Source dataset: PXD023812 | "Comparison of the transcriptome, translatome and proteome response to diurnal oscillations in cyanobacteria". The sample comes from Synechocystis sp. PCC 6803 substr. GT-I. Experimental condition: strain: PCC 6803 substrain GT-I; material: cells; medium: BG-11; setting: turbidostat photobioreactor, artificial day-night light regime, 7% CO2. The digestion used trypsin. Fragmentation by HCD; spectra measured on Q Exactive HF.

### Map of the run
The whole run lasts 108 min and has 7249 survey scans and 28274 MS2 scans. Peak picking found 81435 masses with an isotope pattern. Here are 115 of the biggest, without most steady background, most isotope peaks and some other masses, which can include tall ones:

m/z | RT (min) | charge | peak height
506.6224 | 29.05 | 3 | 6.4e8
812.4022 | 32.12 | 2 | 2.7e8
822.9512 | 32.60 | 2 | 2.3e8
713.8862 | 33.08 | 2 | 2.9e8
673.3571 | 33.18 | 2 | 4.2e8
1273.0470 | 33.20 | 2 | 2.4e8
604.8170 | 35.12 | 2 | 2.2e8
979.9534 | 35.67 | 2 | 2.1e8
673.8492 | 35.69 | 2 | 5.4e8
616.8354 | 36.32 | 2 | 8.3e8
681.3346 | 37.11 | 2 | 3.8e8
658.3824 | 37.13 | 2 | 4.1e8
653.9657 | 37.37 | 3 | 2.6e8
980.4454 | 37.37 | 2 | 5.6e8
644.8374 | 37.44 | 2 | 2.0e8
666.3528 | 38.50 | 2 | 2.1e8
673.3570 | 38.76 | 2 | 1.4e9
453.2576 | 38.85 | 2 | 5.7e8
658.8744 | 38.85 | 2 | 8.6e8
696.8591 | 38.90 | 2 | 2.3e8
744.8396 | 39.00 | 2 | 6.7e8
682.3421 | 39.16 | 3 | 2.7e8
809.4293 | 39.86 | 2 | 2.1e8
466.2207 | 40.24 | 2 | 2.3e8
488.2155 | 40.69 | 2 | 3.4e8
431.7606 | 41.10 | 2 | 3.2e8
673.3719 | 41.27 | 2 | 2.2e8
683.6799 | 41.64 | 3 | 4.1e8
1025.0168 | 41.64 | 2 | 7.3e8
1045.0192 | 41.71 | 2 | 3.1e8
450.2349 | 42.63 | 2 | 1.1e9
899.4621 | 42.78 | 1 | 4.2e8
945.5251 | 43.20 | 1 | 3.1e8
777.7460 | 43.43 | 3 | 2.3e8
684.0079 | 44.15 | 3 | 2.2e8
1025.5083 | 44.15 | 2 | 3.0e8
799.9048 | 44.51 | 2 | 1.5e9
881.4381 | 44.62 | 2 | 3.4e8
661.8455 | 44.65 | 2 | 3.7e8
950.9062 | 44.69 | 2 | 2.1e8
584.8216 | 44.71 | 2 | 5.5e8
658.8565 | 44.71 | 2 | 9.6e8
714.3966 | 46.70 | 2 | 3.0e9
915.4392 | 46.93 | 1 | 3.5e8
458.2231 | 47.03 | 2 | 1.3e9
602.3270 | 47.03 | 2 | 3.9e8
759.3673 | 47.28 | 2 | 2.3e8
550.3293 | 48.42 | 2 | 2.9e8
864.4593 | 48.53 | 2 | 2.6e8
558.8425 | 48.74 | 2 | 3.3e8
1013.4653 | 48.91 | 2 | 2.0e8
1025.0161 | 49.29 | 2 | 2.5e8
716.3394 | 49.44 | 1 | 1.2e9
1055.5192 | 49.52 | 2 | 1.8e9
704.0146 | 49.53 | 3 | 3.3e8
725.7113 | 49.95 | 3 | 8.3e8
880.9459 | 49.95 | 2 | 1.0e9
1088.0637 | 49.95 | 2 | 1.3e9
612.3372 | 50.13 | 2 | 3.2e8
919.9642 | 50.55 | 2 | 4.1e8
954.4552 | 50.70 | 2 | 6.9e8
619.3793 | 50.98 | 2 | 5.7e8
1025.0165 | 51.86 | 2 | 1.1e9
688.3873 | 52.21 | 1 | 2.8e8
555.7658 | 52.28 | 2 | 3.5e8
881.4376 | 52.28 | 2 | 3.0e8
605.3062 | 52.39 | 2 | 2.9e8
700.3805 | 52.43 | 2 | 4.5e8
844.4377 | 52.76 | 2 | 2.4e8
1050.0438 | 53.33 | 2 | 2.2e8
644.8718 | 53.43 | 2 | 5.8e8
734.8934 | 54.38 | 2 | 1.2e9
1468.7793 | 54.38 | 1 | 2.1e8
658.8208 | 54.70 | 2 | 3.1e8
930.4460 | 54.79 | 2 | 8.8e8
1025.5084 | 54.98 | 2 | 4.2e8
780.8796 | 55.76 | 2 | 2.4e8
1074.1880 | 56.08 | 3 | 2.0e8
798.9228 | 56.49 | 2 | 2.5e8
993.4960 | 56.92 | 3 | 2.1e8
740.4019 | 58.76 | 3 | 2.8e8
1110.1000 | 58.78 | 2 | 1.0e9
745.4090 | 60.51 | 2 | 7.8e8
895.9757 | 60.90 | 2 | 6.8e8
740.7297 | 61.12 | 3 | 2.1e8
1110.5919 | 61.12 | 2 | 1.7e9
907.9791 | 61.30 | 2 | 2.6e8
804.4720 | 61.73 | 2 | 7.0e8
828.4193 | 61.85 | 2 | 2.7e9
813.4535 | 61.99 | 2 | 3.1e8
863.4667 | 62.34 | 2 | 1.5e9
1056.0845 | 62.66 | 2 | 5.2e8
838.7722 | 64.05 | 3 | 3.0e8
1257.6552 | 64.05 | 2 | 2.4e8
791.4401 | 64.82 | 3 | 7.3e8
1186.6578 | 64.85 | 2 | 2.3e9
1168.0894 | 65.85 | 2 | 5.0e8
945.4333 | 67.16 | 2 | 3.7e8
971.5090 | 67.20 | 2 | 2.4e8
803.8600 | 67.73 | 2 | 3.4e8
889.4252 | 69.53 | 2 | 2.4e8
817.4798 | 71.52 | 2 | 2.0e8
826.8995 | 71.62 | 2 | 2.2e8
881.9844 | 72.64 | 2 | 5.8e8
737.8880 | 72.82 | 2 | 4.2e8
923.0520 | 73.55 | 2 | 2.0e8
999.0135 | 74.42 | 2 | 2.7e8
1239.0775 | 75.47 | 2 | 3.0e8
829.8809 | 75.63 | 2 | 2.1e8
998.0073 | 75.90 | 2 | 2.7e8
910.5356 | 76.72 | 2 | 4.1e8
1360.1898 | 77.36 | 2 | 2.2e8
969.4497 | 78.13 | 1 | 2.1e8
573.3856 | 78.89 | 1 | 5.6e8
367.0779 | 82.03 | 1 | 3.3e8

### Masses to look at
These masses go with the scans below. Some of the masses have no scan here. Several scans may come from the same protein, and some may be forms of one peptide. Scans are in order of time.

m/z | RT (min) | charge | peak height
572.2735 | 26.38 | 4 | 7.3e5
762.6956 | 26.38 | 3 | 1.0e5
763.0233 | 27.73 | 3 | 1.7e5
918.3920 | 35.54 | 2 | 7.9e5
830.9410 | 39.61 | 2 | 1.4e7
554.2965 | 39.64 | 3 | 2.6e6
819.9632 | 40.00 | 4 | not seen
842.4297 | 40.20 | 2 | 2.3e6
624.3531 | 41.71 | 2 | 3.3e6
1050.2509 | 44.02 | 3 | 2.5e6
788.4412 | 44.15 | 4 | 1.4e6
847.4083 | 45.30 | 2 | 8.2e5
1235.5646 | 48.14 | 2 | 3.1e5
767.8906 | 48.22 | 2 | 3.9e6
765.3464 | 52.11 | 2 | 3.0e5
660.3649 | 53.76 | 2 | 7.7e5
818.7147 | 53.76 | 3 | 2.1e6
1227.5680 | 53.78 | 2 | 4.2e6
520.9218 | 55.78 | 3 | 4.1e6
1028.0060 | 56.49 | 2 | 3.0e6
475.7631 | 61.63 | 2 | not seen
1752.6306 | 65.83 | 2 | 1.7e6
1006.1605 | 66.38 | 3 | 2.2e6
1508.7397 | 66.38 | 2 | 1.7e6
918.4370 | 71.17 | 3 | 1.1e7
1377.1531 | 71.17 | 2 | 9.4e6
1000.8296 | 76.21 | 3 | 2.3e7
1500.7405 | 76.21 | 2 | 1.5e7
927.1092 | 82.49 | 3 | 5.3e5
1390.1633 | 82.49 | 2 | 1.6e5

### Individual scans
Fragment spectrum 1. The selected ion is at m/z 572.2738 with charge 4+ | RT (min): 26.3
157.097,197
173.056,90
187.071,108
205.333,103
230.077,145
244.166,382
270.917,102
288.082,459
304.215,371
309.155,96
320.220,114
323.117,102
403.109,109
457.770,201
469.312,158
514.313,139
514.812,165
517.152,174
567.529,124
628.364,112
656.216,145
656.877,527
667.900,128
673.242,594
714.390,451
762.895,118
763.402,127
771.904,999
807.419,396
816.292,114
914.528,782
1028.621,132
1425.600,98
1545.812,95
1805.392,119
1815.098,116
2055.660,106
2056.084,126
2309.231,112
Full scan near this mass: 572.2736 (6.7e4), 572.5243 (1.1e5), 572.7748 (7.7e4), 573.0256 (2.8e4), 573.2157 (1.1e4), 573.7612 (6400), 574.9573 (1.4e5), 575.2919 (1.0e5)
Matched peaks: {"157.097": "b2+", "173.056": "internal DG", "187.071": "internal DA", "230.077": "internal DN", "244.166": "y2+", "288.082": "internal DGD", "403.109": "internal DDGD", "457.770": "y8++", "469.312": "y4+", "514.313": "y9++", "514.812": "y9++ 13C", "628.364": "y11++", "656.216": "b7-NH3+", "656.877": "y12++", "673.242": "b7+", "714.390": "y13++", "762.895": "y14-H2O++", "763.402": "y14-H2O++ 13C", "771.904": "y14++", "807.419": "y15++", "914.528": "y8+"}
Best candidate: GVDGDNDADDGDLLSTEKPKPK
Confidence: good
Source protein: Translation initiation factor IF-2 (infB, P72689)

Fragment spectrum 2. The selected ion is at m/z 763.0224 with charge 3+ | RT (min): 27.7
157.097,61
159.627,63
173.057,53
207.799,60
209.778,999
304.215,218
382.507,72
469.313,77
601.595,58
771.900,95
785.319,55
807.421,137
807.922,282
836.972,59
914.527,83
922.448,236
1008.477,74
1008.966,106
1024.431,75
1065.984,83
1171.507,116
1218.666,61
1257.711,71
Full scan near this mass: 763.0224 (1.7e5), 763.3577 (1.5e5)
Relative to scan 1, this peptide measures about 0.98 Da heavier. Shared peaks include that scan's b2+, y4+, y8+, y14++ and y15++.
Matched peaks: {"157.097": "b2+", "469.313": "y4+", "771.900": "y14++", "807.421": "y15++", "914.527": "y8+", "922.448": "y17++", "1008.477": "y19++", "1065.984": "y20++"}
Best candidate: GVDGDN[+0.9840]DADDGDLLSTEKPKPK
Confidence: good
Source protein: Translation initiation factor IF-2 (infB, P72689)

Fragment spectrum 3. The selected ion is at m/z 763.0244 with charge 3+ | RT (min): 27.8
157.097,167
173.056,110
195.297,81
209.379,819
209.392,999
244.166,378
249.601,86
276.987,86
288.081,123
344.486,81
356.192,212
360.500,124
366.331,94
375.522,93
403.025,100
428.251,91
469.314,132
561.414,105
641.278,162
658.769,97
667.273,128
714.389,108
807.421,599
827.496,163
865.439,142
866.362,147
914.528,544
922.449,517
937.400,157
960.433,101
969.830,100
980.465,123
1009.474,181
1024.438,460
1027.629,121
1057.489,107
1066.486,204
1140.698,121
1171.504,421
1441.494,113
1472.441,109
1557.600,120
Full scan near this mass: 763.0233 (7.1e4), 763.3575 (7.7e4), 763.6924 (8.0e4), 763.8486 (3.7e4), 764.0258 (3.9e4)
Same precursor as scan 2 and at about the same time. Recurring here: that scan's b2+, y4+, y8+, y15++ and y17++.
Matched peaks: {"157.097": "b2+", "244.166": "y2+", "288.081": "internal DGD", "469.314": "y4+", "714.389": "y13++", "807.421": "y15++", "827.496": "y7+", "914.528": "y8+", "922.449": "y17++", "1140.698": "y10+"}
Best candidate: GVDGDN[+0.9840]DADDGDLLSTEKPKPK
Confidence: good
Source protein: Translation initiation factor IF-2 (infB, P72689)

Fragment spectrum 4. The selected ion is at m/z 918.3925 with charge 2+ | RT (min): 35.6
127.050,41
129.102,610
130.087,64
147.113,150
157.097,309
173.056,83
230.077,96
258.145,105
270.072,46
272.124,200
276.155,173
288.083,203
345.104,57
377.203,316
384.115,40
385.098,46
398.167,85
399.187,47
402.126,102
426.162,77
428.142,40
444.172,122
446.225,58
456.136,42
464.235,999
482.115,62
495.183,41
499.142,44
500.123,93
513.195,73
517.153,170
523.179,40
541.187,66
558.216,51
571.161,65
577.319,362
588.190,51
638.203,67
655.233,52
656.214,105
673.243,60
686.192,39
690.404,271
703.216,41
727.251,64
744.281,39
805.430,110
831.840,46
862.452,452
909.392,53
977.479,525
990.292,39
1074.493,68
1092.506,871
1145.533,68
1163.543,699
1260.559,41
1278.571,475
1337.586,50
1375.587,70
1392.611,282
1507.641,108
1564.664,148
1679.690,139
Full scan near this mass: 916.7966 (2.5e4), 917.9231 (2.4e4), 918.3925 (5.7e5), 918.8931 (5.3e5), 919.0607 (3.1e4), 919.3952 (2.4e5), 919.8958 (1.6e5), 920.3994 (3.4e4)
Compared with scan 1, the neutral mass is about 450.30 Da lighter. Shared peaks include scan 1's b2+ and b7+. Moved by the same mass: that scan's y8+ to 464.235 (y4+ here).
Matched peaks: {"129.102": "a2+", "130.087": "y1-NH3+", "147.113": "y1+", "157.097": "b2+", "173.056": "internal DG", "230.077": "internal DN", "258.145": "y2-H2O+", "272.124": "b3+", "276.155": "y2+", "288.083": "internal DGD", "345.104": "internal DND", "377.203": "y3+", "402.126": "internal DGDN", "426.162": "b5-H2O+", "444.172": "b5+", "446.225": "y4-H2O+", "464.235": "y4+", "541.187": "b6-NH3+", "558.216": "b6+", "577.319": "y5+", "655.233": "b7-H2O+", "656.214": "b7-NH3+", "673.243": "b7+", "690.404": "y6+", "727.251": "b8-NH3+", "744.281": "b8+", "805.430": "y7+", "831.840": "y16-NH3++", "862.452": "y8+", "909.392": "p-H2O++", "977.479": "y9+", "1074.493": "y10-H2O+", "1092.506": "y10+", "1145.533": "y11-H2O+", "1163.543": "y11+", "1260.559": "y12-H2O+", "1278.571": "y12+", "1375.587": "y13-NH3+", "1392.611": "y13+", "1507.641": "y14+", "1564.664": "y15+", "1679.690": "y16+"}
Best candidate: GVDGDNDADDGDLLSTEK
Confidence: firm
Source protein: Translation initiation factor IF-2 (infB, P72689)

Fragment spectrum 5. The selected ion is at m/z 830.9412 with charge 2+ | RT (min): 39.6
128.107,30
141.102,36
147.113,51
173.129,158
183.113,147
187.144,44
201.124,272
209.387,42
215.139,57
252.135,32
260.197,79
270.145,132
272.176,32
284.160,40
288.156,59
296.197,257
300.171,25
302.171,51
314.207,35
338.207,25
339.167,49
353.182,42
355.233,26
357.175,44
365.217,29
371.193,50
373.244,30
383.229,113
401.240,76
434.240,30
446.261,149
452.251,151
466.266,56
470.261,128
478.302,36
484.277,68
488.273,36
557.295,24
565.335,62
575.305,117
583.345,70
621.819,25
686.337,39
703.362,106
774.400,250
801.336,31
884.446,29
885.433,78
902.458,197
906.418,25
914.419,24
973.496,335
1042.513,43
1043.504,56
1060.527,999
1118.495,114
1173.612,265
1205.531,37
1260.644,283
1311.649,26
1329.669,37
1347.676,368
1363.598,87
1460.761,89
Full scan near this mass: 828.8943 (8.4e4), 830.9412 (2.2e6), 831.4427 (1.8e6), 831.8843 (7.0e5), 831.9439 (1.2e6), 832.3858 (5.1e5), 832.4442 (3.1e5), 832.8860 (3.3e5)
Matched peaks: {"147.113": "y1+", "173.129": "a2+", "183.113": "b2-H2O+", "187.144": "internal TL-CO", "201.124": "b2+", "215.139": "internal TL", "260.197": "y2+", "270.145": "internal LSS-H2O", "284.160": "internal TLS-H2O", "288.156": "internal LSS", "296.197": "b3-H2O+", "302.171": "internal TLS", "314.207": "b3+", "373.244": "a4+", "383.229": "b4-H2O+", "401.240": "b4+", "446.261": "y4+", "470.261": "b5-H2O+", "488.273": "b5+", "557.295": "y5-H2O+", "575.305": "y5+", "583.345": "b6-H2O+", "621.819": "y12-H2O++", "686.337": "y6-NH3+", "703.362": "y6+", "774.400": "y7+", "884.446": "y8-H2O+", "885.433": "y8-NH3+", "902.458": "y8+", "973.496": "y9+", "1042.513": "y10-H2O+", "1043.504": "y10-NH3+", "1060.527": "y10+", "1173.612": "y11+", "1260.644": "y12+", "1329.669": "y13-H2O+", "1347.676": "y13+", "1460.761": "y14+"}
Best candidate: VTLSSISAQAQEGELK
Confidence: firm
Source protein: Translation initiation factor IF-2 (infB, P72689)

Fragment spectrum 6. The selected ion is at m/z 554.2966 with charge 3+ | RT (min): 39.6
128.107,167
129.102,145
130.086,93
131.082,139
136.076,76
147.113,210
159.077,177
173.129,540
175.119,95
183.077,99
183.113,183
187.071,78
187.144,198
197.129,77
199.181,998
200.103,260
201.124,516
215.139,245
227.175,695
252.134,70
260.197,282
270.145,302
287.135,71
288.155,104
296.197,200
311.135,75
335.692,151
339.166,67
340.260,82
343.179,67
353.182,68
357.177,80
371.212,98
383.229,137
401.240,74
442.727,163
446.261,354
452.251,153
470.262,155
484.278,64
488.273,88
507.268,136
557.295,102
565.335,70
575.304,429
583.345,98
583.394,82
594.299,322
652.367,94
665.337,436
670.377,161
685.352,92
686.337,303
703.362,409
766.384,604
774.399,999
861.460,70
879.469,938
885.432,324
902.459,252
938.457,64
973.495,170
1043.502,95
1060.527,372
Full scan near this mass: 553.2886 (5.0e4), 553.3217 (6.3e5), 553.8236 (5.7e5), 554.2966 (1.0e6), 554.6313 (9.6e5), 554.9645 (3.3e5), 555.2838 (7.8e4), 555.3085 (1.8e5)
The same neutral mass as scan 5, at another charge and at about the same time. Shared peaks include that scan's y2+, y4+, y5+, y6+, y7+, y8+, y9+ and y10+.
Matched peaks: {"129.102": "y1-H2O+", "130.086": "y1-NH3+", "131.082": "internal SA-CO", "147.113": "y1+", "159.077": "internal SA", "173.129": "a2+", "183.113": "b2-H2O+", "187.071": "internal EG", "187.144": "internal TL-CO", "197.129": "internal TL-H2O", "200.103": "internal AQ", "201.124": "b2+", "215.139": "internal TL", "260.197": "y2+", "287.135": "internal SAQ", "288.155": "y5++", "296.197": "b3-H2O+", "343.179": "y6-H2O++", "383.229": "b4-H2O+", "401.240": "b4+", "442.727": "y8-H2O++", "446.261": "y4+", "470.262": "b5-H2O+", "488.273": "b5+", "557.295": "y5-H2O+", "575.304": "y5+", "583.345": "b6-H2O+", "665.337": "y13-H2O++", "670.377": "b7-H2O+", "685.352": "y6-H2O+", "686.337": "y6-NH3+", "703.362": "y6+", "774.399": "y7+", "885.432": "y8-NH3+", "902.459": "y8+", "973.495": "y9+", "1043.502": "y10-NH3+", "1060.527": "y10+"}
Best candidate: VTLSSISAQAQEGELK
Confidence: firm
Source protein: Translation initiation factor IF-2 (infB, P72689)
Further peaks fit a co-eluting peptide: IILTASGGAFR [z=2] - y1+ 175.119, b2+ 227.175, b3+ 340.260, y5+ 507.268, y6+ 594.299, y8+ 766.384, y9+ 879.469

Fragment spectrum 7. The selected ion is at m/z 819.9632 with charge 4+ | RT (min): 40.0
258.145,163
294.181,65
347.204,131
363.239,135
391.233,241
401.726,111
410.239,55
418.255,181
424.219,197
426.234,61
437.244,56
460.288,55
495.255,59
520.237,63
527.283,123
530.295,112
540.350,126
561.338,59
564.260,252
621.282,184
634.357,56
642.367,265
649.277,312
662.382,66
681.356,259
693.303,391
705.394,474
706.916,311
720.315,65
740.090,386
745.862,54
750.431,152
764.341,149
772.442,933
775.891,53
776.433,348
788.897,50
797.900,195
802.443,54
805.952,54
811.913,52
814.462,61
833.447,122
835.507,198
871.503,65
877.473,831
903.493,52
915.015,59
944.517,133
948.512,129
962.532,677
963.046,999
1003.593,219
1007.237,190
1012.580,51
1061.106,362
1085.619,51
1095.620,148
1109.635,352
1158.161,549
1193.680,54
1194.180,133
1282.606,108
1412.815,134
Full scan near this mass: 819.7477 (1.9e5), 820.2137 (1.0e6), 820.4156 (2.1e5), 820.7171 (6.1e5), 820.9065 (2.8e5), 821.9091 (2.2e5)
Matched peaks: {"258.145": "b3+", "294.181": "internal PPV", "391.233": "internal PPPV", "410.239": "internal QPLA", "418.255": "y8++", "424.219": "internal PPTQ", "426.234": "internal PSLQ", "540.350": "y5+", "634.357": "internal PPTQPL", "642.367": "y19+++", "681.356": "b7+", "706.916": "y14++", "740.090": "y22+++", "750.431": "y15++", "772.442": "y23+++", "805.952": "y16-NH3++", "814.462": "y16++", "835.507": "y8+", "944.517": "b10-H2O+", "962.532": "b10+", "963.046": "y19++", "1003.593": "y10+", "1007.237": "y30+++", "1012.580": "y20++", "1061.106": "y21++", "1109.635": "y22++", "1158.161": "y23++", "1193.680": "y24++", "1194.180": "y24++ 13C", "1412.815": "y14+"}
Best candidate: SVAPPTQPLAPPPVPSLQSPPSKPAPPTPPAKK
Confidence: good
Source protein: Translation initiation factor IF-2 (infB, P72689)

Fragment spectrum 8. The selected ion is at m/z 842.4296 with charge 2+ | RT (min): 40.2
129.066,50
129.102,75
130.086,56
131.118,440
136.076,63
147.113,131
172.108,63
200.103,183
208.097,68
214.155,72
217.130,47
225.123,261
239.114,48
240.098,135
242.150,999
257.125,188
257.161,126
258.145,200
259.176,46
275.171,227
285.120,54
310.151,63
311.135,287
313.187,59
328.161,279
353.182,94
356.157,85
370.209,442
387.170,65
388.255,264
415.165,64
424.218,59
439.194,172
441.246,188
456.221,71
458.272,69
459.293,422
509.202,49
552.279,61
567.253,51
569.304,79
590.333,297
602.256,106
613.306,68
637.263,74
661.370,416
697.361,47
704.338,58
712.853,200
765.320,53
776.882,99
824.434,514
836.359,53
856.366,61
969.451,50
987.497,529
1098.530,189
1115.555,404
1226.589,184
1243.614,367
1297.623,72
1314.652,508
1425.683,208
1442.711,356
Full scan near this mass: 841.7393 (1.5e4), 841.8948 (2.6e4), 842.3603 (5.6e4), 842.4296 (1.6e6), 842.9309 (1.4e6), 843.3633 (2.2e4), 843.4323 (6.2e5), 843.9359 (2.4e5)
Matched peaks: {"129.102": "y1-H2O+", "130.086": "y1-NH3+", "136.076": "Y immonium", "147.113": "y1+", "172.108": "internal QA-CO", "200.103": "internal QA", "214.155": "a2+", "225.123": "b2-NH3+", "242.150": "b2+", "257.125": "internal QQ", "257.161": "y2-H2O+", "258.145": "y2-NH3+", "275.171": "y2+", "313.187": "internal ALQ", "328.161": "internal QQA", "353.182": "b3-NH3+", "370.209": "b3+", "388.255": "y3+", "424.218": "b4-NH3+", "441.246": "b4+", "456.221": "internal QQAQ", "459.293": "y4+", "552.279": "b5-NH3+", "569.304": "b5+", "590.333": "y5+", "661.370": "y6+", "697.361": "b6+", "824.434": "y7+", "987.497": "y8+", "1098.530": "y9-NH3+", "1115.555": "y9+", "1226.589": "y10-NH3+", "1243.614": "y10+", "1297.623": "y11-NH3+", "1314.652": "y11+", "1425.683": "y12-NH3+", "1442.711": "y12+"}
Best candidate: LQQAQQYYAMALQK
Confidence: firm
Source protein: Sll0314 protein (sll0314, Q55648)

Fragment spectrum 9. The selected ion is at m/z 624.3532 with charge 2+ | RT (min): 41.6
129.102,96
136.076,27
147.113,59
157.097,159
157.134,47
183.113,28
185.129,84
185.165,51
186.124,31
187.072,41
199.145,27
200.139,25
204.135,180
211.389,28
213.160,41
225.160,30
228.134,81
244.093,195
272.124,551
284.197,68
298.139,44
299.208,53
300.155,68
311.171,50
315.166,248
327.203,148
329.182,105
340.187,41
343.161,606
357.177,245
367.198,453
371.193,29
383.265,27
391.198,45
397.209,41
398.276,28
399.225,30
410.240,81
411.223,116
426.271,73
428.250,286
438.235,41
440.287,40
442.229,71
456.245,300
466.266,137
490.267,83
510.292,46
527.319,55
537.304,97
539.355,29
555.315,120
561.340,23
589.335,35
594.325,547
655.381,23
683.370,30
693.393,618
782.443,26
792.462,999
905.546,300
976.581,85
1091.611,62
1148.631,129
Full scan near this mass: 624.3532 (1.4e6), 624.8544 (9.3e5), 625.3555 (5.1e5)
Matched peaks: {"129.102": "a2+", "136.076": "Y immonium", "147.113": "y1+", "157.097": "b2+", "157.134": "internal AI-CO", "185.129": "internal AI", "185.165": "internal IV-CO", "186.124": "y2-H2O+", "187.072": "internal DA", "199.145": "internal VV", "204.135": "y2+", "213.160": "internal IV", "228.134": "internal VGA", "244.093": "internal GDA", "272.124": "b3+", "284.197": "internal AIV", "300.155": "internal DAI", "315.166": "a4+", "327.203": "internal VVGA", "343.161": "b4+", "357.177": "internal GDAI", "367.198": "y3+", "383.265": "internal AIVV", "391.198": "internal GAVY", "399.225": "internal DAIV", "428.250": "a5+", "438.235": "b5-H2O+", "456.245": "b5+", "466.266": "y4+", "527.319": "a6+", "537.304": "y5+", "555.315": "b6+", "594.325": "y6+", "693.393": "y7+", "782.443": "b9+", "792.462": "y8+", "905.546": "y9+", "976.581": "y10+", "1091.611": "y11+", "1148.631": "y12+"}
Best candidate: VGDAIVVGAVYGK
Confidence: firm
Source protein: Translation initiation factor IF-2 (infB, P72689)

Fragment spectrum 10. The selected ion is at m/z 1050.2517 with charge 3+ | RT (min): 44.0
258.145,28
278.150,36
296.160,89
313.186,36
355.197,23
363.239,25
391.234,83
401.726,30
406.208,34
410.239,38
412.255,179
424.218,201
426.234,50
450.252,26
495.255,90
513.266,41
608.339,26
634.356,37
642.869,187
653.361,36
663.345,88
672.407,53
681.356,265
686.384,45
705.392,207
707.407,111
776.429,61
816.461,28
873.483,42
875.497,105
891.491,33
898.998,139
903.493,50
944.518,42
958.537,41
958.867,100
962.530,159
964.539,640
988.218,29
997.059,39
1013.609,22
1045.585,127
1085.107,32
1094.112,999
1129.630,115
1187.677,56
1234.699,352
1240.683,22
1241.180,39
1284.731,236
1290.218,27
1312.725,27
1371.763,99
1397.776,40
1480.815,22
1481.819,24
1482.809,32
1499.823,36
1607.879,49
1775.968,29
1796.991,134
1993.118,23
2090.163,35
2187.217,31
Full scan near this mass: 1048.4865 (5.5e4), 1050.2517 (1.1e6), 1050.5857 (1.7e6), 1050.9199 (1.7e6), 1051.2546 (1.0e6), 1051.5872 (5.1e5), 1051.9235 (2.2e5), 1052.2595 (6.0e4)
Against scan 7, this peptide measures about 128.09 Da lighter. Shared peaks include scan 7's b3+, b7+ and b10+. Moved by the same mass, divided by the ion's charge: scan 7's y5+ to 412.255 (y4+ here), y8+ to 707.407 (y7+ here), y10+ to 875.497 (y9+ here), y14+ to 1284.731 (y13+ here), y14++ to 642.869 (y13++ here).
Matched peaks: {"258.145": "b3+", "278.150": "internal PPT-H2O", "296.160": "internal PPT", "313.186": "internal PSK", "355.197": "b4+", "391.234": "internal PPPV", "410.239": "internal QPLA", "412.255": "y4+", "424.218": "internal PPTQ", "426.234": "internal PSLQ", "513.266": "internal PSLQS", "608.339": "internal PTQPLA", "634.356": "y13-NH3++", "642.869": "y13++", "653.361": "a7+", "663.345": "b7-H2O+", "681.356": "b7+", "686.384": "y14++", "707.407": "y7+", "873.483": "b9-H2O+", "875.497": "y9+", "891.491": "b9+", "898.998": "y18++", "944.518": "b10-H2O+", "962.530": "b10+", "964.539": "y29+++", "988.218": "y30+++", "997.059": "y20++", "1045.585": "y21++", "1085.107": "y22-H2O++", "1094.112": "y22++", "1129.630": "y23++", "1187.677": "y12+", "1234.699": "y25++", "1284.731": "y13+", "1290.218": "y26-NH3++", "1371.763": "y14+", "1397.776": "y28++", "1481.819": "y30++", "1499.823": "y15+", "1796.991": "y18+", "1993.118": "y20+", "2090.163": "y21+", "2187.217": "y22+"}
Best candidate: SVAPPTQPLAPPPVPSLQSPPSKPAPPTPPAK
Confidence: firm
Source protein: Translation initiation factor IF-2 (infB, P72689)

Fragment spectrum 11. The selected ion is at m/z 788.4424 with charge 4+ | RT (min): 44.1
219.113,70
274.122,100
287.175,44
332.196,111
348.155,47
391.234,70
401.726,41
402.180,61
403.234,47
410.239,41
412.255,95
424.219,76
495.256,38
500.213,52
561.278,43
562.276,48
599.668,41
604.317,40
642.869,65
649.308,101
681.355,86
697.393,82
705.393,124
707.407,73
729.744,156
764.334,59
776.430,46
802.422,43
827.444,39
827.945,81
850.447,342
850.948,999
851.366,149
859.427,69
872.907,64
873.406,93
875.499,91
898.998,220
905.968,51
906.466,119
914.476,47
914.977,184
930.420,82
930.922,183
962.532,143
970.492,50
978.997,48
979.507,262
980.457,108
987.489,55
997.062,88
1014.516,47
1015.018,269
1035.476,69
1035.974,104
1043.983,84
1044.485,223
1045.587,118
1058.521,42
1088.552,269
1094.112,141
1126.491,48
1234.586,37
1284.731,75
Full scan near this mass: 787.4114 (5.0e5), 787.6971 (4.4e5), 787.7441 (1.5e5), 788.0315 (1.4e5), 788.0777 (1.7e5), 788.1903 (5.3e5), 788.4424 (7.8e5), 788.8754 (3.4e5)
Matched peaks: {"391.234": "internal PPPV", "410.239": "internal QPLA", "412.255": "y4+", "424.219": "internal PPTQ", "599.668": "y18+++", "642.869": "y13++", "681.355": "b7+", "697.393": "y21+++", "707.407": "y7+", "729.744": "y22+++", "875.499": "y9+", "898.998": "y18++", "962.532": "b10+", "997.062": "y20++", "1045.587": "y21++", "1094.112": "y22++", "1284.731": "y13+"}
Best candidate: SVAPPTQPLAPPPVPSLQSPPSKPAPPTPPAK via the M+2 peak
Confidence: good
Source protein: Translation initiation factor IF-2 (infB, P72689)

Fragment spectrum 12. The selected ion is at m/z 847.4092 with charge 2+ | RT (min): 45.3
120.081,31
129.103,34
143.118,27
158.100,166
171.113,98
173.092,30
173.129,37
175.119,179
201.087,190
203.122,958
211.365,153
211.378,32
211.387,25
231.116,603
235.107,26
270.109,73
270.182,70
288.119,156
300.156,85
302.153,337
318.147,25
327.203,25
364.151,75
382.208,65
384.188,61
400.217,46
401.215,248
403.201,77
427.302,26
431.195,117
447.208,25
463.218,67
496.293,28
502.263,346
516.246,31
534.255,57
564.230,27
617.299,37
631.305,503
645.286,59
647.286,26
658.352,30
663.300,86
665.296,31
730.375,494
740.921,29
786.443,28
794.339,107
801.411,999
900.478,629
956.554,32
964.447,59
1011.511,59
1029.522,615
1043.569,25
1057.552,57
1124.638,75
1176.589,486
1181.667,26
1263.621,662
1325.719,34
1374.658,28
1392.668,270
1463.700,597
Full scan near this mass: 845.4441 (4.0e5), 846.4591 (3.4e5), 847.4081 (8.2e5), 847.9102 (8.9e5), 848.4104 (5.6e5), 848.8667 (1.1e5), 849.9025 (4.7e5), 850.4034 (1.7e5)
Matched peaks: {"120.081": "F immonium", "143.118": "internal VA-CO", "171.113": "internal VA", "173.092": "internal AE-CO", "175.119": "y1+", "201.087": "internal AE", "203.122": "a2+", "231.116": "b2+", "235.107": "internal SF", "270.109": "internal AES-H2O", "270.182": "internal VAV", "288.119": "internal AES", "300.156": "internal VAE", "302.153": "b3+", "364.151": "internal ESF", "384.188": "y3-NH3+", "401.215": "y3+", "403.201": "a4+", "431.195": "b4+", "463.218": "internal SFEV", "502.263": "y4+", "631.305": "y5+", "647.286": "b6-H2O+", "665.296": "b6+", "730.375": "y6+", "794.339": "b7+", "801.411": "y7+", "900.478": "y8+", "964.447": "b9+", "1011.511": "y9-H2O+", "1029.522": "y9+", "1176.589": "y10+", "1263.621": "y11+", "1374.658": "y12-H2O+", "1392.668": "y12+", "1463.700": "y13+"}
Best candidate: MVAESFEVAVETPER
Confidence: firm
Source protein: Translation initiation factor IF-2 (infB, P72689)

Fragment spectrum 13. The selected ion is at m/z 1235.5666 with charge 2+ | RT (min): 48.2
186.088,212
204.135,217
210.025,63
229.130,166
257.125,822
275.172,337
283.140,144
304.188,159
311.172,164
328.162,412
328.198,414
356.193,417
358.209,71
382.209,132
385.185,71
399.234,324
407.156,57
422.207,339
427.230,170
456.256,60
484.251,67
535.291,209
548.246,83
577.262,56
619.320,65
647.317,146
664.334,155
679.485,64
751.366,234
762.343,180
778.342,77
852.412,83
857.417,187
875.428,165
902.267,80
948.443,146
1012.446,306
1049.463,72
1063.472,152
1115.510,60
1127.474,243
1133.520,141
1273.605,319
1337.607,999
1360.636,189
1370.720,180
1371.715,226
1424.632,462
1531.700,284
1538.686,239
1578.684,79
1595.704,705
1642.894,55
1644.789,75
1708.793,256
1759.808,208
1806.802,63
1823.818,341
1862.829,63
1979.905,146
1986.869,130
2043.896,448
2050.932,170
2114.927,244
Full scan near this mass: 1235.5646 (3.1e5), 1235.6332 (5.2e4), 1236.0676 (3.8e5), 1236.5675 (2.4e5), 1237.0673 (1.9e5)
Matched peaks: {"186.088": "b3+", "204.135": "y2+", "229.130": "a4+", "257.125": "b4+", "275.172": "y3+", "328.198": "a5+", "356.193": "b5+", "358.209": "y4-CH4SO+", "399.234": "a6+", "407.156": "internal AGYD", "422.207": "y4+", "427.230": "b6+", "456.256": "a7+", "484.251": "b7+", "535.291": "y5+", "619.320": "a8+", "647.317": "b8+", "664.334": "y6+", "751.366": "y7+", "762.343": "b9+", "852.412": "y8+", "857.417": "b10-H2O+", "875.428": "b10+", "948.443": "y9-CH4SO+", "1012.446": "y9+", "1049.463": "y20-NH3++", "1063.472": "y10-CH4SO+", "1115.510": "b13-H2O+", "1127.474": "y10+", "1133.520": "b13+", "1273.605": "y12-CH4SO+", "1337.607": "y12+", "1360.636": "y13-CH4SO+", "1424.632": "y13+", "1531.700": "y15-CH4SO+", "1538.686": "y14+", "1578.684": "y15-NH3+", "1595.704": "y15+", "1644.789": "y16-CH4SO+", "1708.793": "y16+", "1759.808": "y17-CH4SO+", "1806.802": "b19+", "1823.818": "y17+", "1979.905": "y19-CH4SO+", "1986.869": "y18+", "2043.896": "y19+", "2050.932": "y20-CH4SO+", "2114.927": "y20+"}
Best candidate: GGAAVAGYDLGNSPLDC[+57.0215]TSELM[+15.9949]AGK
Confidence: firm
Source protein: Probable 2-phosphosulfolactate phosphatase (comB, P73849)

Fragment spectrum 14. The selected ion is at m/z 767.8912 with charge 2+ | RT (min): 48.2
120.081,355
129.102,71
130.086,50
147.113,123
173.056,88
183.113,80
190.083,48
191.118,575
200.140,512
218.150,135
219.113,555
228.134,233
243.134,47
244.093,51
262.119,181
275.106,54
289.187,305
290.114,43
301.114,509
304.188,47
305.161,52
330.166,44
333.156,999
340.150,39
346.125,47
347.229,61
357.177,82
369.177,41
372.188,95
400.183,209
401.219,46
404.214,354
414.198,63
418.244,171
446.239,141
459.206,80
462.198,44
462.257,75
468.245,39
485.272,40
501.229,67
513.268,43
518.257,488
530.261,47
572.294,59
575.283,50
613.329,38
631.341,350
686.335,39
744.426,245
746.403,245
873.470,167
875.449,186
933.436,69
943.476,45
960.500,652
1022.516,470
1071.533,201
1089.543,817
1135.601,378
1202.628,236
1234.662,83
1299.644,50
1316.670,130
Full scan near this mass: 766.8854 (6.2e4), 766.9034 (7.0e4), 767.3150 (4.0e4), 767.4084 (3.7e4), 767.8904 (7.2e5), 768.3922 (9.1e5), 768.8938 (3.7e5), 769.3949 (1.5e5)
Matched peaks: {"120.081": "F immonium", "129.102": "y1-H2O+", "130.086": "y1-NH3+", "147.113": "y1+", "173.056": "b2+", "301.114": "b3+", "347.229": "y3+", "372.188": "a4+", "400.183": "b4+", "414.198": "internal EGNI", "462.257": "y4+", "485.272": "a5+", "513.268": "b5+", "746.403": "y7+", "875.449": "y8+", "1022.516": "y9+", "1135.601": "y10+", "1234.662": "y11+"}
Best candidate: GDQVLFEGNIDSLK
Confidence: firm
Source protein: Translation initiation factor IF-2 (infB, P72689)
Further peaks fit a co-eluting peptide: AFNIESEIINNAAK [z=2] - y2+ 218.150, b2+ 219.113, y3+ 289.187, b3+ 333.156, b4+ 446.239, b5+ 575.283

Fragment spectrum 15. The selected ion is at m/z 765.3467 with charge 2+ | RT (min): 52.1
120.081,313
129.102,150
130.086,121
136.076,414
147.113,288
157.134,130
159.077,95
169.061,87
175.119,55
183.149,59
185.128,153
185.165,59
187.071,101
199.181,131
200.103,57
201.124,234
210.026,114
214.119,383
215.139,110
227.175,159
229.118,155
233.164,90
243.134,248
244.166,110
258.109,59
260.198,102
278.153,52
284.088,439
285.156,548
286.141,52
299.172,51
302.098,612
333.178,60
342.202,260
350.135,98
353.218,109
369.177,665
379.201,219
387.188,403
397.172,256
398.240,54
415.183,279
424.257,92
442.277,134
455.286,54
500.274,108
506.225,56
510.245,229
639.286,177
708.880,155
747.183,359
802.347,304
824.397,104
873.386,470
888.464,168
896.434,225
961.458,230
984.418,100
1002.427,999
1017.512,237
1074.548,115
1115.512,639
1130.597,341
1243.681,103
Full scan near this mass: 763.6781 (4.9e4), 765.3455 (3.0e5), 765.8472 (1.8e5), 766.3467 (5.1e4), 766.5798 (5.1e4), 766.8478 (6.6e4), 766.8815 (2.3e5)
Matched peaks: {"129.102": "y1-H2O+", "130.086": "y1-NH3+", "136.076": "Y immonium", "147.113": "y1+", "159.077": "a2+", "169.061": "b2-H2O+", "187.071": "b2+", "199.181": "internal II-CO", "201.124": "internal DI-CO", "215.139": "internal IE-CO", "227.175": "internal II", "229.118": "internal DI", "243.134": "internal IE", "278.153": "y2+", "284.088": "b3-H2O+", "286.141": "internal GDI", "302.098": "b3+", "342.202": "internal DII", "379.201": "y3+", "387.188": "a4+", "397.172": "b4-H2O+", "415.183": "b4+", "510.245": "y4+", "639.286": "y5+", "802.347": "y6+", "873.386": "y7+", "984.418": "y8-H2O+", "1002.427": "y8+", "1115.512": "y9+"}
Best candidate: EGDIIEAYEMTMK
Confidence: firm
Source protein: Translation initiation factor IF-2 (infB, P72689)
Further peaks fit a co-eluting peptide: VNAIIEEELEQIK [z=2] - b2+ 214.119, y2+ 260.198, b3+ 285.156, b4+ 398.240, y7+ 888.464, y8+ 1017.512, y9+ 1130.597, y10+ 1243.681

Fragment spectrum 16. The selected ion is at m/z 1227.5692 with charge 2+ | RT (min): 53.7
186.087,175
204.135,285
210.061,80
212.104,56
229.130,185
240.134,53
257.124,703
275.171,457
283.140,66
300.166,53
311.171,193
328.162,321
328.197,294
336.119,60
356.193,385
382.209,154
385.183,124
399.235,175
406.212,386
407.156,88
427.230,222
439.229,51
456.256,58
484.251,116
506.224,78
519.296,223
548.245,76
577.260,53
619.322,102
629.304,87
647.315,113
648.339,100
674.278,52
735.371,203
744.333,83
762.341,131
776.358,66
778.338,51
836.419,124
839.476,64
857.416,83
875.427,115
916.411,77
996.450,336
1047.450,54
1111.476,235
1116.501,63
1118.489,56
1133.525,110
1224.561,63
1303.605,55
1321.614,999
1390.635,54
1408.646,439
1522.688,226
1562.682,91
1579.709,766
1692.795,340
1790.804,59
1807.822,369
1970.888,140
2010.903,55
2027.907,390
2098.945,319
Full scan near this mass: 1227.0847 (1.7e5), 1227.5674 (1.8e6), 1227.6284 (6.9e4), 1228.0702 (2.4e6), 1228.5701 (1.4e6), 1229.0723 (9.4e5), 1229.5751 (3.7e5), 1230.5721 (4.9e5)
Compared with scan 13, the neutral mass is about 15.99 Da lighter. Recurring here: that scan's b6+, b7+, b8+, b9+, b10+, b13+, y2+ and y3+. Moved by the same mass: that scan's y4+ to 406.212, y5+ to 519.296, y6+ to 648.339, y7+ to 735.371, y8+ to 836.419.
Matched peaks: {"186.087": "b3+", "204.135": "y2+", "229.130": "a4+", "257.124": "b4+", "275.171": "y3+", "328.197": "a5+", "336.119": "internal GYD", "356.193": "b5+", "399.235": "a6+", "406.212": "y4+", "407.156": "internal AGYD", "427.230": "b6+", "456.256": "a7+", "484.251": "b7+", "519.296": "y5+", "619.322": "a8+", "629.304": "b8-H2O+", "647.315": "b8+", "648.339": "y6+", "674.278": "internal PLDC[+57.0215]TS", "735.371": "y7+", "744.333": "b9-H2O+", "762.341": "b9+", "836.419": "y8+", "857.416": "b10-H2O+", "875.427": "b10+", "996.450": "y9+", "1111.476": "y10+", "1116.501": "b13-NH3+", "1133.525": "b13+", "1224.561": "y11+", "1303.605": "y12-H2O+", "1321.614": "y12+", "1390.635": "y13-H2O+", "1408.646": "y13+", "1522.688": "y14+", "1562.682": "y15-NH3+", "1579.709": "y15+", "1692.795": "y16+", "1790.804": "y17-NH3+", "1807.822": "y17+", "1970.888": "y18+", "2027.907": "y19+", "2098.945": "y20+"}
Best candidate: GGAAVAGYDLGNSPLDC[+57.0215]TSELMAGK
Confidence: firm
Source protein: Probable 2-phosphosulfolactate phosphatase (comB, P73849)

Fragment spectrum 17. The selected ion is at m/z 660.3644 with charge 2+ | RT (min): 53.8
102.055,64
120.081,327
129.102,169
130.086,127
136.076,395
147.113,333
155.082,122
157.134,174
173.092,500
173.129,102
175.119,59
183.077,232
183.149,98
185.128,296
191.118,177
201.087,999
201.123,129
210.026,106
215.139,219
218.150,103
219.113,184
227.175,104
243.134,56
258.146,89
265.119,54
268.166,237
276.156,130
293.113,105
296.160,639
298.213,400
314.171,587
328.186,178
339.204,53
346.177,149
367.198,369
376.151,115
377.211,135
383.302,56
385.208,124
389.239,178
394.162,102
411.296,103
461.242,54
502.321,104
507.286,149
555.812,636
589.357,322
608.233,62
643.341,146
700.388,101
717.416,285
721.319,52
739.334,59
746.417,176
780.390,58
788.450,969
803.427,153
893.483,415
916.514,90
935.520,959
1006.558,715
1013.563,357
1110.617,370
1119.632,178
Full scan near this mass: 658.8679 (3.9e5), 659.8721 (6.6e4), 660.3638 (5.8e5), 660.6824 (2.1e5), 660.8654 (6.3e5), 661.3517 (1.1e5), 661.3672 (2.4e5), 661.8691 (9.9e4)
Matched peaks: {"102.055": "a1+", "120.081": "F immonium", "129.102": "y1-H2O+", "130.086": "y1-NH3+", "147.113": "y1+", "157.134": "internal AL-CO", "173.092": "a2+", "173.129": "internal SL-CO", "183.077": "b2-H2O+", "185.128": "internal AL", "191.118": "internal AF-CO", "201.087": "b2+", "201.123": "internal SL", "215.139": "internal LE-CO", "219.113": "internal AF", "227.175": "internal LL", "243.134": "internal LE", "258.146": "y2-H2O+", "276.156": "y2+", "296.160": "b3-H2O+", "314.171": "b3+", "367.198": "b4-H2O+", "385.208": "b4+", "389.239": "y3+", "502.321": "y4+", "589.357": "y5+", "700.388": "y6-NH3+", "717.416": "y6+", "788.450": "y7+", "935.520": "y8+", "1006.558": "y9+", "1119.632": "y10+"}
Best candidate: EALAFAQSLLEK
Confidence: firm
Source protein: DNA repair protein RecN (recN, P74374)
Further peaks fit a co-eluting peptide: YETLSYLPPLTDQQIAK [z=3] - y2+ 218.150, b2+ 293.113, b3+ 394.162, y7+ 803.427, y8+ 916.514, y9+ 1013.563, y10+ 1110.617

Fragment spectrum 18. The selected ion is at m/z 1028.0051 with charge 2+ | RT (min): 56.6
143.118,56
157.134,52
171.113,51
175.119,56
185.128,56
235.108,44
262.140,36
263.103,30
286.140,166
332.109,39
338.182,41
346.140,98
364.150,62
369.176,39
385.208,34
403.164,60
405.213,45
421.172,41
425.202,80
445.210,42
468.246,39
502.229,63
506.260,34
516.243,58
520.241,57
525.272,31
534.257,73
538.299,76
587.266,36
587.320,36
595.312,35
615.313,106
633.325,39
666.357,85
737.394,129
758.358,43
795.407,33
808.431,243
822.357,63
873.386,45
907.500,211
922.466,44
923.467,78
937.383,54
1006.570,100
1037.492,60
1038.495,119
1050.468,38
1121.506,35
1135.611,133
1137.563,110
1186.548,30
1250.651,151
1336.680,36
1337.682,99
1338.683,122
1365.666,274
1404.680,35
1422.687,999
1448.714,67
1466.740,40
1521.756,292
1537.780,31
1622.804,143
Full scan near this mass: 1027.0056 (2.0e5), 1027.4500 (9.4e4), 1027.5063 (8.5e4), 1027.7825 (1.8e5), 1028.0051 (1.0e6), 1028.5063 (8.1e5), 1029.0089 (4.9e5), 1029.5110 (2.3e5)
Matched peaks: {"143.118": "a2+", "171.113": "b2+", "175.119": "y1+", "235.108": "internal DF-CO", "263.103": "internal DF", "286.140": "b3+", "338.182": "y2+", "346.140": "internal DFT-H2O", "364.150": "internal DFT", "405.213": "internal FTVG", "506.260": "a5+", "516.243": "b5-H2O+", "534.257": "b5+", "538.299": "y4+", "615.313": "b6-H2O+", "633.325": "b6+", "666.357": "y5+", "737.394": "y6+", "808.431": "y7+", "907.500": "y8+", "1006.570": "y9+", "1135.611": "y10+", "1365.666": "y12+", "1404.680": "y13-H2O+", "1422.687": "y13+", "1521.756": "y14+", "1622.804": "y15+"}
Best candidate: GIDFTVGN[+0.9840]DEVVAAQSLYR
Confidence: firm
Source protein: Probable 2-phosphosulfolactate phosphatase (comB, P73849)

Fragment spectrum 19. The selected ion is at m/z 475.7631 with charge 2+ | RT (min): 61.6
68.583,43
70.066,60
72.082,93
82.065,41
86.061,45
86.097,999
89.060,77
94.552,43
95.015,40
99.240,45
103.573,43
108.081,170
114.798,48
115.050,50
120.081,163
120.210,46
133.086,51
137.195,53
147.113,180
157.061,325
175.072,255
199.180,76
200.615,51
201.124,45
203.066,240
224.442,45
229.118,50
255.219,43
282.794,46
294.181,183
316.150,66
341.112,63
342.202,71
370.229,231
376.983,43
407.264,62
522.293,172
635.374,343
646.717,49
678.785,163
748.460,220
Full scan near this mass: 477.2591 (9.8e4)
Matched peaks: {"86.097": "L/I immonium", "120.081": "F immonium", "147.113": "y1+", "175.072": "a2+", "201.124": "internal DL-CO", "203.066": "b2+", "229.118": "internal DL", "294.181": "y2+", "316.150": "b3+", "342.202": "internal DLL", "407.264": "y3+", "522.293": "y4+", "635.374": "y5+", "748.460": "y6+"}
Best candidate: SDLLN[+0.9840]LFK
Confidence: firm
Source protein: Probable 2-phosphosulfolactate phosphatase (comB, P73849)

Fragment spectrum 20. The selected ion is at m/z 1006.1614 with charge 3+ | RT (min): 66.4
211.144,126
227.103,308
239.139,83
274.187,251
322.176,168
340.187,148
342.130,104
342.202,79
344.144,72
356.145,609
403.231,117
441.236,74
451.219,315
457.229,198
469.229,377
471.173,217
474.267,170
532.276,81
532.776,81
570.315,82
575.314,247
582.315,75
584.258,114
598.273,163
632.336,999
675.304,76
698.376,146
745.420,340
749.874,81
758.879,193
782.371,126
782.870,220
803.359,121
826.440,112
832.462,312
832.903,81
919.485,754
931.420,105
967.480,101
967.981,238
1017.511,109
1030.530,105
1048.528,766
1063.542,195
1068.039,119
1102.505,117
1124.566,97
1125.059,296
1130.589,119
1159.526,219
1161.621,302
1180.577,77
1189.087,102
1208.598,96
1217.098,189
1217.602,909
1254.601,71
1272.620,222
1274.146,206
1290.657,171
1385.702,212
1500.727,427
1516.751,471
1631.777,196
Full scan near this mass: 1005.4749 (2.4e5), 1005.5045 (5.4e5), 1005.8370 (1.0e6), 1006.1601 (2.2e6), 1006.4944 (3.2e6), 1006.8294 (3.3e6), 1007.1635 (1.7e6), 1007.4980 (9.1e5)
Matched peaks: {"227.103": "internal PE", "274.187": "y2+", "342.130": "internal DPE", "342.202": "b3+", "344.144": "internal LDD", "356.145": "internal PEE", "403.231": "y3+", "457.229": "b4+", "469.229": "internal PEEI", "471.173": "internal DPEE", "474.267": "y4+", "570.315": "b5+", "575.314": "y5+", "598.273": "internal PEEIE", "632.336": "y6+", "698.376": "b6+", "745.420": "y7+", "749.874": "y14-H2O++", "758.879": "y14++", "919.485": "y9+", "1048.528": "y10+", "1102.505": "b10+", "1159.526": "b11+", "1161.621": "y11+", "1254.601": "b12-H2O+", "1272.620": "b12+", "1290.657": "y12+", "1385.702": "b13+", "1500.727": "b14+", "1516.751": "y14+", "1631.777": "y15+"}
Best candidate: LLDDIQGAM[+15.9949]EGLLDPEEIESSLGTAEVR
Confidence: firm
Source protein: Translation initiation factor IF-2 (infB, P72689)

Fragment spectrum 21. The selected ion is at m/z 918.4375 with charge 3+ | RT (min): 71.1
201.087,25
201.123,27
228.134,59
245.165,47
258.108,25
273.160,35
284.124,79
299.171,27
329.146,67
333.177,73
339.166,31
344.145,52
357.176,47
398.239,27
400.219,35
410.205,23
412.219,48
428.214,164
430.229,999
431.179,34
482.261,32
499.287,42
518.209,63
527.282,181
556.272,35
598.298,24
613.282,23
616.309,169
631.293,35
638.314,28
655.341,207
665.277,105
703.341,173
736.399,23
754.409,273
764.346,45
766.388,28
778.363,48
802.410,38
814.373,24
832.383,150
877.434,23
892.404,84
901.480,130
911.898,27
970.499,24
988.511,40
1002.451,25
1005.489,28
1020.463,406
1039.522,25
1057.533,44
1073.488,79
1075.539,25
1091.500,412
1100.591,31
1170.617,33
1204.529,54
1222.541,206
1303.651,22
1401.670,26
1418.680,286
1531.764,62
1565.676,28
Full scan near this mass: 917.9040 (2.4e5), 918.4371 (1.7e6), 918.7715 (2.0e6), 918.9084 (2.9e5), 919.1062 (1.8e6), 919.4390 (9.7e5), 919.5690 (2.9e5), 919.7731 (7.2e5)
Matched peaks: {"201.087": "internal AE", "201.123": "internal SL", "228.134": "b3+", "258.108": "internal GAE", "284.124": "internal PGE", "299.171": "internal AVQ", "329.146": "internal GAEA", "333.177": "y3+", "339.166": "b4-H2O+", "344.145": "internal LDD", "357.176": "b4+", "398.239": "internal AVQV", "400.219": "a5+", "410.205": "b5-H2O+", "412.219": "y4-H2O+", "428.214": "b5+", "430.229": "y4+", "431.179": "internal SLDD", "499.287": "a6+", "527.282": "b6+", "598.298": "y5-H2O+", "616.309": "y5+", "638.314": "b7-NH3+", "655.341": "b7+", "703.341": "y6+", "736.399": "b8-H2O+", "754.409": "b8+", "814.373": "y7-H2O+", "832.383": "y7+", "901.480": "b9+", "970.499": "b10-H2O+", "988.511": "b10+", "1002.451": "y9-H2O+", "1020.463": "y9+", "1057.533": "b11-H2O+", "1073.488": "y10-H2O+", "1075.539": "b11+", "1091.500": "y10+", "1170.617": "b12-H2O+", "1204.529": "y11-H2O+", "1222.541": "y11+", "1303.651": "b13+", "1418.680": "b14+", "1531.764": "b15+", "1565.676": "y14+"}
Best candidate: VGAEAVQVFSSLDDLMATSESWPGEK
Confidence: firm
Source protein: Probable 2-phosphosulfolactate phosphatase (comB, P73849)

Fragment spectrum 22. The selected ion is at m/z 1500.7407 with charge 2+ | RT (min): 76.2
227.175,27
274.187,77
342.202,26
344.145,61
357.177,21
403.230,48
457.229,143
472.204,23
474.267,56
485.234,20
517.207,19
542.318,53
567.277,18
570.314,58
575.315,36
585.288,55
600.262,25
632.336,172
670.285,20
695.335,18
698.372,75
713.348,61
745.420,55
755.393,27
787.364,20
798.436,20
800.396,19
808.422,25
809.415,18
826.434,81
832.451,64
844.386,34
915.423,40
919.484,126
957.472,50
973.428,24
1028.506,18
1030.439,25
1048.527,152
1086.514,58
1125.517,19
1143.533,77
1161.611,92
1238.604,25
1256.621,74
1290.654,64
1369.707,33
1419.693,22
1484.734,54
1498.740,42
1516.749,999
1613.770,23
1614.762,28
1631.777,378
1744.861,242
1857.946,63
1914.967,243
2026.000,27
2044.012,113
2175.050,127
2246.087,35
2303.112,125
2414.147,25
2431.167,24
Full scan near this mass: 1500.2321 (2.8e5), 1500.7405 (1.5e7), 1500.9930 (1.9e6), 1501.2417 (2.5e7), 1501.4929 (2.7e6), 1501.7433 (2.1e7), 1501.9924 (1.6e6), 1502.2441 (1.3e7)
Compared with scan 20, this peptide measures about 16.00 Da lighter. Shared peaks include that scan's y6+, y7+, y9+, y10+, y11+, y12+, y14+ and y15+. Shifted by that mass: that scan's b10+ to 1086.514, b11+ to 1143.533, b12+ to 1256.621, b13+ to 1369.707, b14+ to 1484.734.
Matched peaks: {"227.175": "b2+", "274.187": "y2+", "342.202": "b3+", "344.145": "internal LDD", "357.177": "internal DIQ", "403.230": "y3+", "457.229": "b4+", "472.204": "internal DDIQ", "474.267": "y4+", "542.318": "a5+", "570.314": "b5+", "575.315": "y5+", "632.336": "y6+", "698.372": "b6+", "745.420": "y7+", "755.393": "b7+", "798.436": "a8+", "808.422": "b8-H2O+", "826.434": "b8+", "832.451": "y8+", "919.484": "y9+", "957.472": "b9+", "1048.527": "y10+", "1086.514": "b10+", "1125.517": "b11-H2O+", "1143.533": "b11+", "1161.611": "y11+", "1238.604": "b12-H2O+", "1256.621": "b12+", "1290.654": "y12+", "1369.707": "b13+", "1419.693": "y13+", "1484.734": "b14+", "1498.740": "y14-H2O+", "1516.749": "y14+", "1613.770": "y15-H2O+", "1614.762": "y15-NH3+", "1631.777": "y15+", "1744.861": "y16+", "1857.946": "y17+", "1914.967": "y18+", "2026.000": "y19-H2O+", "2044.012": "y19+", "2175.050": "y20+", "2246.087": "y21+", "2303.112": "y22+", "2414.147": "y23-NH3+", "2431.167": "y23+"}
Best candidate: LLDDIQGAMEGLLDPEEIESSLGTAEVR
Confidence: firm
Source protein: Translation initiation factor IF-2 (infB, P72689)

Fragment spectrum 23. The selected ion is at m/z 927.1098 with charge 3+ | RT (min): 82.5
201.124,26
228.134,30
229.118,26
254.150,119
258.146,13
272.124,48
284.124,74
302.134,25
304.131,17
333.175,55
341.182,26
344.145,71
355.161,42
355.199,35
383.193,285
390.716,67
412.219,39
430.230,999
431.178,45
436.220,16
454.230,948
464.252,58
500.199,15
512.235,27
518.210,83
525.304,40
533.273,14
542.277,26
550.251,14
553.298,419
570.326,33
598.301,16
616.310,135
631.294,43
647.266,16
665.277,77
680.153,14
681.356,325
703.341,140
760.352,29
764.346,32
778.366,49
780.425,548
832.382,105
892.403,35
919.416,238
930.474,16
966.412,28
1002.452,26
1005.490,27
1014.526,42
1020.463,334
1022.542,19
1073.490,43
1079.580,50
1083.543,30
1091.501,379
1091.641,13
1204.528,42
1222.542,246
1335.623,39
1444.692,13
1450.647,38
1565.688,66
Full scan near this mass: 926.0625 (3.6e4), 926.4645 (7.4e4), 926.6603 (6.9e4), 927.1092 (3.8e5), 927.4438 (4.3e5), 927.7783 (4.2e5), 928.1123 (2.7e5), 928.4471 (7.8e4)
Relative to scan 21, this peptide measures about 26.02 Da heavier. Recurring here: scan 21's y4+, y5+, y6+, y7+, y9+, y10+, y11+ and y14+. Moved by the same mass: that scan's b3+ to 254.150, b4+ to 383.193, b5+ to 454.230, b6+ to 553.298, b7+ to 681.356.
Matched peaks: {"201.124": "internal SL", "228.134": "internal VQ", "229.118": "internal LD", "254.150": "b3+", "258.146": "y2-H2O+", "272.124": "internal AEA", "284.124": "internal PGE", "304.131": "internal MAT", "333.175": "y3+", "344.145": "internal LDD", "355.199": "a4+", "383.193": "b4+", "412.219": "y4-H2O+", "430.230": "y4+", "431.178": "internal SLDD", "436.220": "b5-H2O+", "454.230": "b5+", "525.304": "a6+", "553.298": "b6+", "598.301": "y5-H2O+", "616.310": "y5+", "681.356": "b7+", "703.341": "y6+", "780.425": "b8+", "832.382": "y7+", "919.416": "y8+", "1002.452": "y9-H2O+", "1014.526": "b10+", "1020.463": "y9+", "1073.490": "y10-H2O+", "1083.543": "b11-H2O+", "1091.501": "y10+", "1204.528": "y11-H2O+", "1222.542": "y11+", "1335.623": "y12+", "1444.692": "b14+", "1450.647": "y13+", "1565.688": "y14+"}
Best candidate: [+26.0157]-VGAEAVQVFSSLDDLMATSESWPGEK
Confidence: good
Source protein: Probable 2-phosphosulfolactate phosphatase (comB, P73849)

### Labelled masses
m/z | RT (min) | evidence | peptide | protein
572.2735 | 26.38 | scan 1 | GVDGDNDADDGDLLSTEKPKPK | infB
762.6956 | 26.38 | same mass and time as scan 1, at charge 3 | GVDGDNDADDGDLLSTEKPKPK | infB
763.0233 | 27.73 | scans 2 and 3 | GVDGDN[+0.9840]DADDGDLLSTEKPKPK | infB
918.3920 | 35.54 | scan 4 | GVDGDNDADDGDLLSTEK | infB
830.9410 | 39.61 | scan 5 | VTLSSISAQAQEGELK | infB
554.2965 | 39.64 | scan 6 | VTLSSISAQAQEGELK | infB
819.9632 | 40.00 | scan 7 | SVAPPTQPLAPPPVPSLQSPPSKPAPPTPPAKK | infB
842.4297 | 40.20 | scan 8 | LQQAQQYYAMALQK | Sll0314 protein (Q55648)
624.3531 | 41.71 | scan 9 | VGDAIVVGAVYGK | infB
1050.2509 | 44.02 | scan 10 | SVAPPTQPLAPPPVPSLQSPPSKPAPPTPPAK | infB
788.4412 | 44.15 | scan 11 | SVAPPTQPLAPPPVPSLQSPPSKPAPPTPPAK via the M+2 peak | infB
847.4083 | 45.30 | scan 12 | MVAESFEVAVETPER | infB
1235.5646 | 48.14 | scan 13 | GGAAVAGYDLGNSPLDC[+57.0215]TSELM[+15.9949]AGK | comB
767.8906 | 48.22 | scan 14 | GDQVLFEGNIDSLK | infB
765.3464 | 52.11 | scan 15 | EGDIIEAYEMTMK | infB
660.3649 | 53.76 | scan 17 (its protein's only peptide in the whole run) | EALAFAQSLLEK | recN (rests on one peptide)
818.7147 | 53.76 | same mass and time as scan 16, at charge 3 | GGAAVAGYDLGNSPLDC[+57.0215]TSELMAGK | comB
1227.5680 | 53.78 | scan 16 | GGAAVAGYDLGNSPLDC[+57.0215]TSELMAGK | comB
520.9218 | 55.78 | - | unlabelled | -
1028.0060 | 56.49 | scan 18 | GIDFTVGN[+0.9840]DEVVAAQSLYR | comB
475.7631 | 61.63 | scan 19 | SDLLN[+0.9840]LFK | comB
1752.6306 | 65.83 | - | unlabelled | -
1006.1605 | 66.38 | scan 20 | LLDDIQGAM[+15.9949]EGLLDPEEIESSLGTAEVR | infB
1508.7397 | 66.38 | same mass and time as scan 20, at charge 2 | LLDDIQGAM[+15.9949]EGLLDPEEIESSLGTAEVR | infB
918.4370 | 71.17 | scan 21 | VGAEAVQVFSSLDDLMATSESWPGEK | comB
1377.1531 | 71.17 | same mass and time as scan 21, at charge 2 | VGAEAVQVFSSLDDLMATSESWPGEK | comB
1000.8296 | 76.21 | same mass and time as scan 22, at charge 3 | LLDDIQGAMEGLLDPEEIESSLGTAEVR | infB
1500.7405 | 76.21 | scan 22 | LLDDIQGAMEGLLDPEEIESSLGTAEVR | infB
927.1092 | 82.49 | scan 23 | [+26.0157]-VGAEAVQVFSSLDDLMATSESWPGEK | comB
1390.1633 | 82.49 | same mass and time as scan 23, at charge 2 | [+26.0157]-VGAEAVQVFSSLDDLMATSESWPGEK | comB

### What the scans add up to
- Scans 1, 2, 3, 4, 5, 6, 7, 9, 10, 11, 12, 14, 15, 20 and 22: 10 peptides of Translation initiation factor IF-2 (infB, P72689). These scans cover residues 143-175, 272-293, 458-472, 701-713, 783-798, 885-912, 943-956 and 983-995 of its 1001 residues.
- Scans 13, 16, 18, 19, 21 and 23: 4 peptides of Probable 2-phosphosulfolactate phosphatase (comB, P73849). These scans cover residues 39-64, 72-96, 171-189 and 193-200 of its 241 residues.